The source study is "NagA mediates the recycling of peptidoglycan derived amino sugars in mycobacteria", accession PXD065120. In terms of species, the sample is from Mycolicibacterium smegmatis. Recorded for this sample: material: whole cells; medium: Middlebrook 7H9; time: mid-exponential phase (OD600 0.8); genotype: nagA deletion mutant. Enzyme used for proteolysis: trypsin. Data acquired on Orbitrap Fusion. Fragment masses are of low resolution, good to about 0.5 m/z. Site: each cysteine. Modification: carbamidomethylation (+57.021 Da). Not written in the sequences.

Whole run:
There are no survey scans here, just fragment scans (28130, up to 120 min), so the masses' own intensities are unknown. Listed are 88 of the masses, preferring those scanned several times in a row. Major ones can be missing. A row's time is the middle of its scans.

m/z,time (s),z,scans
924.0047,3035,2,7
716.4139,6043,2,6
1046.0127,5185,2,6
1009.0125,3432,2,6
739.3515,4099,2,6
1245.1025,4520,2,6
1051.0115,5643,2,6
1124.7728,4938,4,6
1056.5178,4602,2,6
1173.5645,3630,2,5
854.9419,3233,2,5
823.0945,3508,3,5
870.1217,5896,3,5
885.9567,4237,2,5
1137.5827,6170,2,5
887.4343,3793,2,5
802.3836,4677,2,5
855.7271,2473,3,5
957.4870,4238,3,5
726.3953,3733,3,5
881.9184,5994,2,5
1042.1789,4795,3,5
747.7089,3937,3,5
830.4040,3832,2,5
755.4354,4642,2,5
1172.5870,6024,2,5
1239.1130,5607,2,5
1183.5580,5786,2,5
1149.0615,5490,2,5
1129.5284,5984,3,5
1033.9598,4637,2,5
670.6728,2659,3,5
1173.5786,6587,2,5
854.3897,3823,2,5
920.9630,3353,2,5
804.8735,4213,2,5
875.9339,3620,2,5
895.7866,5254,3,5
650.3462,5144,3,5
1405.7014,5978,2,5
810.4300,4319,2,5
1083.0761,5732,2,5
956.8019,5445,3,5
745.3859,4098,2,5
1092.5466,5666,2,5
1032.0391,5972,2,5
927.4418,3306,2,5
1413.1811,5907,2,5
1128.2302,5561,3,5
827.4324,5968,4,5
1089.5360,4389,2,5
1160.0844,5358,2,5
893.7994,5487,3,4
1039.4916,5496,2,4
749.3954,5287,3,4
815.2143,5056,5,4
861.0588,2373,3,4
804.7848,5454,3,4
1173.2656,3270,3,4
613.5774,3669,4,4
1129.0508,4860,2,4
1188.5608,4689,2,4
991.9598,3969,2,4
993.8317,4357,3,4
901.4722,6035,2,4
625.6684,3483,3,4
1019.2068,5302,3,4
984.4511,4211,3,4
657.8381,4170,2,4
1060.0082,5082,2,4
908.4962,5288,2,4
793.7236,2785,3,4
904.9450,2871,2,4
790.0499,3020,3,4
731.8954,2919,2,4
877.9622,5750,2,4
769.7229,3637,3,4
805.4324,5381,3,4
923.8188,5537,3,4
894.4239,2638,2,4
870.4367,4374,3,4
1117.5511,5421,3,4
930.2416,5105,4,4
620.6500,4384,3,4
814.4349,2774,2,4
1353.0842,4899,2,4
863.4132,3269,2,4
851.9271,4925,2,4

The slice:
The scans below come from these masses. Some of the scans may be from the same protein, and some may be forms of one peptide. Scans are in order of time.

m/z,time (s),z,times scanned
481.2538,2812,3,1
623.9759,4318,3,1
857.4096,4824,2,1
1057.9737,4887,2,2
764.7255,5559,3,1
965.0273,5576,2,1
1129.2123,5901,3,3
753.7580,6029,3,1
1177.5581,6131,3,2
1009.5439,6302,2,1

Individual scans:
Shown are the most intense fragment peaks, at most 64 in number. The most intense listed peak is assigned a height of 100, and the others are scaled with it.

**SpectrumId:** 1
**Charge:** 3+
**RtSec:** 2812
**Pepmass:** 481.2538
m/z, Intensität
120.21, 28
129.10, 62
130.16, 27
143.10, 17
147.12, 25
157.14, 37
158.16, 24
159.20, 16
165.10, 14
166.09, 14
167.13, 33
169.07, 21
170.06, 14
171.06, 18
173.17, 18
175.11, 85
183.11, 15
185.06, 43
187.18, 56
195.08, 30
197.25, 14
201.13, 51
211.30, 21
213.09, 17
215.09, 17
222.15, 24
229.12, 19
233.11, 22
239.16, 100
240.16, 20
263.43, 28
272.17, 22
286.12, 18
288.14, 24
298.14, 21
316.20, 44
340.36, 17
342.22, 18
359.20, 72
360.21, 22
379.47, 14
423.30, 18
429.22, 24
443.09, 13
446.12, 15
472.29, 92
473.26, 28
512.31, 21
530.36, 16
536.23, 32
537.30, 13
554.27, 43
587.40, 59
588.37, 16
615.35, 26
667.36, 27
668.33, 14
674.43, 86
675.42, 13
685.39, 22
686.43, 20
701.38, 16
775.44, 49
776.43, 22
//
Candidate peptides:
1. THPSMLTSDLALR	0.99
Source protein: Catalase-peroxidase 1 (katG1, A0R609)
Identified fragments: 175.11 [y(1) +R] | 288.14 [y(2) +L] | 359.20 [y(3) +A] | 472.29 [y(4) +L] | 587.40 [y(5) +D] | 674.43 [y(6) +S] | 775.44 [y(7) +T] | 239.16 [b(2) +TH] | 120.21 [b(2)²⁺] | 423.30 [b(4) +PS] | 554.27 [b(5) +M] | 667.36 [b(6) +L] | 157.14 [y(1)-H2O] | 342.22 [y(3)-NH3] | 536.23 [b(5)-H2O] | 360.21 [y(3) isotope] | 473.26 [y(4) isotope] | 537.30 [b(5)-H2O isotope] | 588.37 [y(5) isotope] | 668.33 [b(6) isotope] | 675.42 [y(6) isotope] | 776.43 [y(7) isotope]

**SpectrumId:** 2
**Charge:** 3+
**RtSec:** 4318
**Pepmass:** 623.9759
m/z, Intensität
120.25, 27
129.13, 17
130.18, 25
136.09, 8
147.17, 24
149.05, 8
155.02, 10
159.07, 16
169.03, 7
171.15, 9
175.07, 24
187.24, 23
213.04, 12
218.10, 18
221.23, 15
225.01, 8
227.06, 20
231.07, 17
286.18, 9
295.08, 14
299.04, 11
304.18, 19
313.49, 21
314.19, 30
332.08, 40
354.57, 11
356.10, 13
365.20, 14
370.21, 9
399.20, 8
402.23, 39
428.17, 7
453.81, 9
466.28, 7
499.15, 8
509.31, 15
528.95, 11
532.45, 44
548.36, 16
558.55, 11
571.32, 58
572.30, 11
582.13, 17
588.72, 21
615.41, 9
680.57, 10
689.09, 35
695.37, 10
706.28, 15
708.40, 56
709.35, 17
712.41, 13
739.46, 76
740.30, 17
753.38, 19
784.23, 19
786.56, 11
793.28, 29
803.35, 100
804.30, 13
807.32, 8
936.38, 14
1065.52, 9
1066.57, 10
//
Candidate peptides:
1. RWLDHPEELAEEFAK	0.99
Source protein: Catalase-peroxidase 1 (katG1, A0R609)
Identified fragments: 147.17 [y(1) +K] | 218.10 [y(2) +A] | 365.20 [y(3) +F] | 807.32 [y(7)] | 936.38 [y(8) +E] | 1065.52 [y(9) +E] | 582.13 [y(10)²⁺ +P] | 571.32 [b(4)] | 286.18 [b(4)²⁺] | 708.40 [b(5) +H] | 532.45 [b(8)²⁺ +PEE] | 588.72 [b(9)²⁺ +L] | 689.09 [b(11)²⁺ +AE] | 753.38 [b(12)²⁺ +E] | 130.18 [y(1)-NH3] | 466.28 [y(12)-H2O³⁺] | 615.41 [b(10)-H2O²⁺] | 129.13 [a(1) or y(1)-H2O] | 120.25 [Imm-F] | 159.07 [Imm-W] | 572.30 [b(4) isotope] | 709.35 [b(5) isotope]

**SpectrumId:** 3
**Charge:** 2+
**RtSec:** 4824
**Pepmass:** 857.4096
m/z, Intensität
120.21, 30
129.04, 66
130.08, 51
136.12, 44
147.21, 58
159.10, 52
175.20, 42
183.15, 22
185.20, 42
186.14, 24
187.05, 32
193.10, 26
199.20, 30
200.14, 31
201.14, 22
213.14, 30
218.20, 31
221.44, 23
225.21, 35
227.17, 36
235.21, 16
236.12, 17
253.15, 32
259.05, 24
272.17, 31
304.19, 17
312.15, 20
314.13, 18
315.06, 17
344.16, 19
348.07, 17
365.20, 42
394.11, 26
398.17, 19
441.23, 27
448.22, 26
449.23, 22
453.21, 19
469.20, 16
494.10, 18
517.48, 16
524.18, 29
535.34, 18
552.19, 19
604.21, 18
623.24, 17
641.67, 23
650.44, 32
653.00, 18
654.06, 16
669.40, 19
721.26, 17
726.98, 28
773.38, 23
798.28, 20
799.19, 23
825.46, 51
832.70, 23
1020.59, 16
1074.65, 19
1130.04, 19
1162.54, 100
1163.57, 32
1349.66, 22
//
Compared with scan 2, this peptide measures about 156.10 Da lighter. Recurring here: scan 2's y(1), y(2) and y(3). Moved by the same mass: scan 2's b(5) to 552.19 (b(4) here).
Candidate peptides:
1. WLDHPEELAEEFAK	0.99
Source protein: Catalase-peroxidase 1 (katG1, A0R609)
Identified fragments: 147.21 [y(1) +K] | 218.20 [y(2) +A] | 365.20 [y(3) +F] | 494.10 [y(4) +E] | 623.24 [y(5) +E] | 1162.54 [y(10)] | 650.44 [y(11)²⁺ +H] | 552.19 [b(4)] | 1020.59 [b(8)] | 1349.66 [b(11) +AEE] | 129.04 [y(1)-H2O] | 200.14 [y(2)-H2O] | 272.17 [a(2)] | 524.18 [a(4)] | 120.21 [Imm-F] | 1163.57 [y(10) isotope]

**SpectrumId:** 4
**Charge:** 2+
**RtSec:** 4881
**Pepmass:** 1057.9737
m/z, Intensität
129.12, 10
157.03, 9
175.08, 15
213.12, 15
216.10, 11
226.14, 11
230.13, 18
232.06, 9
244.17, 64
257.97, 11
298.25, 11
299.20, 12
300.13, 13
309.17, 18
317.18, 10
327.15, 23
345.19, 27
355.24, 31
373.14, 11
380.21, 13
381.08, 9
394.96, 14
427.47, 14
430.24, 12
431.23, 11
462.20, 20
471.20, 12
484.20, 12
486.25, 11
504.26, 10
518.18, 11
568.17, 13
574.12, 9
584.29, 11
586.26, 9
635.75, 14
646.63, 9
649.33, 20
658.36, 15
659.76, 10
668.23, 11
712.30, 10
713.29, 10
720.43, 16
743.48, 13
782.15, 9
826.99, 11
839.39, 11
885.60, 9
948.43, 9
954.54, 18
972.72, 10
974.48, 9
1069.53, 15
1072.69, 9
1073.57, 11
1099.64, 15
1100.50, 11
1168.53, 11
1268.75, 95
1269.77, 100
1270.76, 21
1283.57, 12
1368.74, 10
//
Candidate peptides:
1. GDATQEETDVDSFAYLEPK	0.99
Source protein: Catalase-peroxidase 1 (katG1, A0R609)
Identified fragments: 373.14 [y(3) +EPK] | 486.25 [y(4) +L] | 649.33 [y(5) +Y] | 720.43 [y(6) +A] | 954.54 [y(8) +SF] | 1069.53 [y(9) +D] | 1168.53 [y(10) +V] | 1283.57 [y(11) +D] | 345.19 [b(4)] | 129.12 [y(1)-H2O] | 355.24 [y(3)-H2O] | 327.15 [b(4)-H2O] | 584.29 [b(6)-H2O] | 216.10 [a(3)] | 317.18 [a(4)] | 226.14 [b(3)-H2O or y(2)-H2O] | 244.17 [y(2) or b(3)]

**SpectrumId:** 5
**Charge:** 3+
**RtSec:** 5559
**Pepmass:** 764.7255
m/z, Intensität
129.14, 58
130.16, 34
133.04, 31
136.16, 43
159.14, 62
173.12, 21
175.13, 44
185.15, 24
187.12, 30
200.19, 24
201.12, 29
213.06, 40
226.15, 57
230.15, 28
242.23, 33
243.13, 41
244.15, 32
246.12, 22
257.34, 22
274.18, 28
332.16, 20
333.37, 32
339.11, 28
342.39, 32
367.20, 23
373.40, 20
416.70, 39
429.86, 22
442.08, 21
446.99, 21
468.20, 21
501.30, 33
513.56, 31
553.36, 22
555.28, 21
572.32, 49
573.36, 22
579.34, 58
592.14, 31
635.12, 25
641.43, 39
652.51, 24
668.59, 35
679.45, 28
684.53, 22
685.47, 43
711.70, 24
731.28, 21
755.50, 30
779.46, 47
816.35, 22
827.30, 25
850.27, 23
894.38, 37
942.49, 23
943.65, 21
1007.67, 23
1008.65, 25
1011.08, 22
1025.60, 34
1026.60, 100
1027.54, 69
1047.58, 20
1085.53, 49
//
Candidate peptides:
1. LQPQLGWEANEPDELAQVVR	0.99
Source protein: Catalase-peroxidase 1 (katG1, A0R609)
Identified fragments: 175.13 [y(1) +R] | 274.18 [y(2) +V] | 373.40 [y(3) +V] | 187.12 [y(3)²⁺] | 501.30 [y(4) +Q] | 572.32 [y(5) +A] | 685.47 [y(6) +L] | 1026.60 [y(9) +PDE] | 242.23 [b(2) +LQ] | 339.11 [b(3) +P] | 555.28 [y(5)-NH3] | 1008.65 [y(9)-H2O] | 159.14 [Imm-W] | 573.36 [y(5) isotope] | 1027.54 [y(9) isotope]

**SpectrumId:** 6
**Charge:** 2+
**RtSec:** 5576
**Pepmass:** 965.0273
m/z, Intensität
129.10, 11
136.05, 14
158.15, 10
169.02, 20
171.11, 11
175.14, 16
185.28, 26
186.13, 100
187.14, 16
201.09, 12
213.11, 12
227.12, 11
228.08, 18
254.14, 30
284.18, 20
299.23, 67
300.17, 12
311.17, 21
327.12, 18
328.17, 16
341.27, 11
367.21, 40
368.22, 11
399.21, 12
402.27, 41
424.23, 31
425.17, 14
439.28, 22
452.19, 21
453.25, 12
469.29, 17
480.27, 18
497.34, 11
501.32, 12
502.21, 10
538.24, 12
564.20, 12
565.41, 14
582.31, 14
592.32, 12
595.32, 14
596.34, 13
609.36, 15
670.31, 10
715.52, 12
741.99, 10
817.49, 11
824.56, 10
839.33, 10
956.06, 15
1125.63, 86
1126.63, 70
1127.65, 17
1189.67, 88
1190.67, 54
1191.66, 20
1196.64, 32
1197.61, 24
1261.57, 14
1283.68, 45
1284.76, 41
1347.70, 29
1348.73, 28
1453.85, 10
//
Candidate peptides:
1. ANLLGLSAPEM(ox)TTLVGGLR	0.99
Source protein: Catalase-peroxidase 1 (katG1, A0R609)
Identified fragments: 175.14 [y(1) +R] | 402.27 [y(4) +GGL] | 501.32 [y(5) +V] | 715.52 [y(7) +TL] | 1189.67 [y(11)] | 595.32 [y(11)²⁺] | 1347.70 [y(13) +SA] | 186.13 [b(2) +AN] | 299.23 [b(3) +L] | 469.29 [b(5) +LG] | 582.31 [b(6) +L] | 169.02 [b(2)-NH3] | 565.41 [b(6)-NH3] | 1196.64 [b(12)-H2O] | 158.15 [a(2) or y(1)-NH3] | 956.06 [prec-H2O²⁺] | 1190.67 [y(11) isotope] | 1348.73 [y(13) isotope]

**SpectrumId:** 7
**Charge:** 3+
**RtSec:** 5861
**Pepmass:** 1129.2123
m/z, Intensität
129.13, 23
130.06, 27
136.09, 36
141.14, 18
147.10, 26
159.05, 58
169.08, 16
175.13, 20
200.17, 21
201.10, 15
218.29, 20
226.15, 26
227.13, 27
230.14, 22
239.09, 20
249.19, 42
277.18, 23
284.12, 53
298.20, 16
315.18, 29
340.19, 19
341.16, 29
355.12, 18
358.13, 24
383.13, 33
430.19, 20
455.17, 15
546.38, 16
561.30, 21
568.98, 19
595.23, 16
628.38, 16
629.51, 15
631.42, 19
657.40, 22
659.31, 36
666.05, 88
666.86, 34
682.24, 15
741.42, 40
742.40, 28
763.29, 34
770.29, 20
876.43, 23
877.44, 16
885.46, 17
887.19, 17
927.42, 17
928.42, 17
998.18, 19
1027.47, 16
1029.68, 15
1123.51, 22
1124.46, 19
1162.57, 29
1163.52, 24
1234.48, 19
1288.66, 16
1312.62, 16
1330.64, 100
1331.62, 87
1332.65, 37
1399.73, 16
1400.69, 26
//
Candidate peptides:
1. YLGPEVPKDTWLWQDNIPAGNDLSDDEVAK	0.90
Source protein: Catalase-peroxidase 1 (katG1, A0R609)
Identified fragments: 147.10 [y(1) +K] | 218.29 [y(2) +A] | 561.30 [y(5) +DEV] | 763.29 [y(7) +SD] | 876.43 [y(8) +L] | 1162.57 [y(11) +GND] | 1330.64 [y(13) +PA] | 666.05 [y(13)²⁺] | 277.18 [b(2) +YL] | 659.31 [b(6)] | 1399.73 [b(12)] | 129.13 [y(1)-H2O] | 130.06 [y(1)-NH3] | 200.17 [y(2)-H2O] | 249.19 [a(2)] | 1312.62 [y(13)-H2O or b(23)²⁺] | 1123.51 [prec-H2O³⁺] | 136.09 [Imm-Y] | 159.05 [Imm-W] | 877.44 [y(8) isotope] | 1163.52 [y(11) isotope] | 1331.62 [y(13) isotope]

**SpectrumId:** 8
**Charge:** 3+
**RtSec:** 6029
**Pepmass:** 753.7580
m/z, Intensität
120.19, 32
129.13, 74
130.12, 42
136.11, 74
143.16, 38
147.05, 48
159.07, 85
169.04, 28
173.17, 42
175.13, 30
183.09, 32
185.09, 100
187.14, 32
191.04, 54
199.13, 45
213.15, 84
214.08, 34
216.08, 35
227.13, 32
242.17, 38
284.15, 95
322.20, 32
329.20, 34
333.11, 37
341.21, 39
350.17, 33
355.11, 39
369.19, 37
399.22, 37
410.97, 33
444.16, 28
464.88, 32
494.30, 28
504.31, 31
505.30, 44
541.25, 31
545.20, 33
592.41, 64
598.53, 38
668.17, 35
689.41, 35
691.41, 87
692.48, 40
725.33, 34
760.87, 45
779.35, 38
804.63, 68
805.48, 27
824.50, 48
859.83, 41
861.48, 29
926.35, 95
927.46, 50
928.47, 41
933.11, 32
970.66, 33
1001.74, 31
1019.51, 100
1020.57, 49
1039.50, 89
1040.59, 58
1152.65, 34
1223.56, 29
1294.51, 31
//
Candidate peptides:
1. LKELIADSGLTVSQLVSTAWK	0.99
Source protein: Catalase-peroxidase 1 (katG1, A0R609)
Identified fragments: 147.05 [y(1) +K] | 333.11 [y(2) +W] | 505.30 [y(4) +TA] | 592.41 [y(5) +S] | 691.41 [y(6) +V] | 804.63 [y(7) +L] | 1019.51 [y(9) +SQ] | 242.17 [b(2) +LK] | 129.13 [y(1)-H2O] | 1223.56 [b(12)-NH3] | 159.07 [Imm-W] | 692.48 [y(6) isotope] | 805.48 [y(7) isotope] | 1020.57 [y(9) isotope]

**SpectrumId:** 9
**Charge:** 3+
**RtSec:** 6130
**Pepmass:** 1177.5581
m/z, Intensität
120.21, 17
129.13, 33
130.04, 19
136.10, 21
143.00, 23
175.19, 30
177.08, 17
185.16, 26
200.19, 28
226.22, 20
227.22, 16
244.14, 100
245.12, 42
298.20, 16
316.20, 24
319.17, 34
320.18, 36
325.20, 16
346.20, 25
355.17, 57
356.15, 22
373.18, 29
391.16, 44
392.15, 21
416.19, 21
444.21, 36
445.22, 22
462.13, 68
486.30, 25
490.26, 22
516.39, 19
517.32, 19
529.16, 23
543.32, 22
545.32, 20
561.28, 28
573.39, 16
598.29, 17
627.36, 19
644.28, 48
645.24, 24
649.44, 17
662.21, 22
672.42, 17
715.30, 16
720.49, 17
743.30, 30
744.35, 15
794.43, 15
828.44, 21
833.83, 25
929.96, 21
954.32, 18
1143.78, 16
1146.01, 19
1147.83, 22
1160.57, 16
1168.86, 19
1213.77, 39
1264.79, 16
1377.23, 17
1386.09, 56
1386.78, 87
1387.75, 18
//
Relative to scan 4, this peptide measures about 1415.72 Da heavier. Shared peaks include that scan's y(3), y(4), y(5) and y(6).
Candidate peptides:
1. AAGFDVTVPFTPGRGDATQEETDVDSFAYLEPK	0.90
Source protein: Catalase-peroxidase 1 (katG1, A0R609)
Identified fragments: 244.14 [y(2) +PK] | 373.18 [y(3) +E] | 486.30 [y(4) +L] | 649.44 [y(5) +Y] | 325.20 [y(5)²⁺] | 720.49 [y(6) +A] | 1386.09 [y(25)²⁺] | 143.00 [b(2) +AA] | 200.19 [b(3) +G] | 462.13 [b(5) +FD] | 561.28 [b(6) +V] | 662.21 [b(7) +T] | 129.13 [y(1)-H2O] | 226.22 [y(2)-H2O] | 355.17 [y(3)-H2O] | 444.21 [b(5)-H2O] | 543.32 [b(6)-H2O] | 644.28 [b(7)-H2O] | 743.30 [b(8)-H2O] | 319.17 [a(4)] | 120.21 [Imm-F] | 136.10 [Imm-Y] | 645.24 [b(7)-H2O isotope] | 744.35 [b(8)-H2O isotope]

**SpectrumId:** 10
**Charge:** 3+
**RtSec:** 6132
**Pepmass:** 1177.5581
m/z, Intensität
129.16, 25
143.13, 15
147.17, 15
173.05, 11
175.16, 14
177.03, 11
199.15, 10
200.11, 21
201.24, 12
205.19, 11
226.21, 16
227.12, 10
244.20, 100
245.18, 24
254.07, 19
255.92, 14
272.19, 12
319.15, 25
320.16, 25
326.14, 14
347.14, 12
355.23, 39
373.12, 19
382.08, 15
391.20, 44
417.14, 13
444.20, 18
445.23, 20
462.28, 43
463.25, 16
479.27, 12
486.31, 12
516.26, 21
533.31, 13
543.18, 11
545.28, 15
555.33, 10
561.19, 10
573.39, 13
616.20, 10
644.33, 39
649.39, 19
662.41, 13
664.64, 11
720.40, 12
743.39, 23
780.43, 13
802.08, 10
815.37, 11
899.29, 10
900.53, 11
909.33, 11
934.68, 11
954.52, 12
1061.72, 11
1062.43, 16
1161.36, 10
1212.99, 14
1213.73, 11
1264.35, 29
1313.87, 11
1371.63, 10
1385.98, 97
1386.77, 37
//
The same precursor as scan 9 and at about the same time. The peaks in common include scan 9's b(6), b(7), y(2), y(3), y(4), y(5), y(6) and y(25)²⁺.
Candidate peptides:
1. AAGFDVTVPFTPGRGDATQEETDVDSFAYLEPK	0.90
Source protein: Catalase-peroxidase 1 (katG1, A0R609)
Identified fragments: 147.17 [y(1) +K] | 244.20 [y(2) +P] | 373.12 [y(3) +E] | 486.31 [y(4) +L] | 649.39 [y(5) +Y] | 720.40 [y(6) +A] | 954.52 [y(8) +SF] | 1212.99 [y(22)²⁺] | 1385.98 [y(25)²⁺ +PFT] | 1062.43 [y(29)³⁺] | 143.13 [b(2) +AA] | 200.11 [b(3) +G] | 347.14 [b(4) +F] | 462.28 [b(5) +D] | 561.19 [b(6) +V] | 662.41 [b(7) +T] | 129.16 [y(1)-H2O] | 226.21 [y(2)-H2O] | 355.23 [y(3)-H2O] | 444.20 [b(5)-H2O] | 644.33 [b(7)-H2O] | 743.39 [b(8)-H2O] | 533.31 [a(6)] | 463.25 [b(5) isotope]

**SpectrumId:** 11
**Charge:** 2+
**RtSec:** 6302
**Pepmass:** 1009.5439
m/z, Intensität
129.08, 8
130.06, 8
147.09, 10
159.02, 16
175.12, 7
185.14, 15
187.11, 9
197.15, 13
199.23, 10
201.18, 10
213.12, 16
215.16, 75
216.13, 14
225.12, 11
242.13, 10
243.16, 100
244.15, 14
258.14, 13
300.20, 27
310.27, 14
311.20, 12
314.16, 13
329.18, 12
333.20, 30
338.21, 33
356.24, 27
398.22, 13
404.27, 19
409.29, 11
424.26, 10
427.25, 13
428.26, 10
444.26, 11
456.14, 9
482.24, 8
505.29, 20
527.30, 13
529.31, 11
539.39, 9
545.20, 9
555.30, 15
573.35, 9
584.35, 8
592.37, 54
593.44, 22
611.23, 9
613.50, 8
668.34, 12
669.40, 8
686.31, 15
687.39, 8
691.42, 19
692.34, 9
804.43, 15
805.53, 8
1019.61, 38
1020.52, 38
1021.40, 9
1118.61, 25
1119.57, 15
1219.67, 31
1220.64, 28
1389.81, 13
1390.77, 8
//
Against scan 8, the neutral mass is about 241.18 Da lighter. The peaks in common include scan 8's y(1), y(2), y(4), y(5), y(6), y(7) and y(9).
Candidate peptides:
1. ELIADSGLTVSQLVSTAWK	0.99
Source protein: Catalase-peroxidase 1 (katG1, A0R609)
Identified fragments: 147.09 [y(1) +K] | 333.20 [y(2) +W] | 404.27 [y(3) +A] | 505.29 [y(4) +T] | 592.37 [y(5) +S] | 691.42 [y(6) +V] | 804.43 [y(7) +L] | 1019.61 [y(9) +SQ] | 1118.61 [y(10) +V] | 1219.67 [y(11) +T] | 1389.81 [y(13) +GL] | 243.16 [b(2) +EL] | 356.24 [b(3) +I] | 427.25 [b(4) +A] | 686.31 [b(7) +DSG] | 129.08 [y(1)-H2O] | 225.12 [b(2)-H2O] | 338.21 [b(3)-H2O] | 409.29 [b(4)-H2O] | 611.23 [b(6)-H2O] | 668.34 [b(7)-H2O] | 215.16 [a(2)] | 159.02 [Imm-W] | 593.44 [y(5) isotope] | 687.39 [b(7) isotope] | 692.34 [y(6) isotope] | 805.53 [y(7) isotope] | 1119.57 [y(10) isotope] | 1220.64 [y(11) isotope] | 1390.77 [y(13) isotope]

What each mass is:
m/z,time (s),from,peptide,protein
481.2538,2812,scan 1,THPSMLTSDLALR,katG1
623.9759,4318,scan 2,RWLDHPEELAEEFAK,katG1
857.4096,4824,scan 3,WLDHPEELAEEFAK,katG1
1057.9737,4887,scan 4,GDATQEETDVDSFAYLEPK,katG1
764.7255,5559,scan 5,LQPQLGWEANEPDELAQVVR,katG1
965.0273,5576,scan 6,ANLLGLSAPEM(ox)TTLVGGLR,katG1
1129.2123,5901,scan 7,YLGPEVPKDTWLWQDNIPAGNDLSDDEVAK,katG1
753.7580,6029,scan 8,LKELIADSGLTVSQLVSTAWK,katG1
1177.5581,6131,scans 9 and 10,AAGFDVTVPFTPGRGDATQEETDVDSFAYLEPK,katG1
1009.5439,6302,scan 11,ELIADSGLTVSQLVSTAWK,katG1

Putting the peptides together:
- Scans 1, 2, 3, 4, 5, 6, 7, 8, 9, 10 and 11: 10 peptides of Catalase-peroxidase 1 (katG1, A0R609). These scans cover residues 380-392, 403-417, 433-483, 504-523, 556-588 and 612-630 of its 739 residues.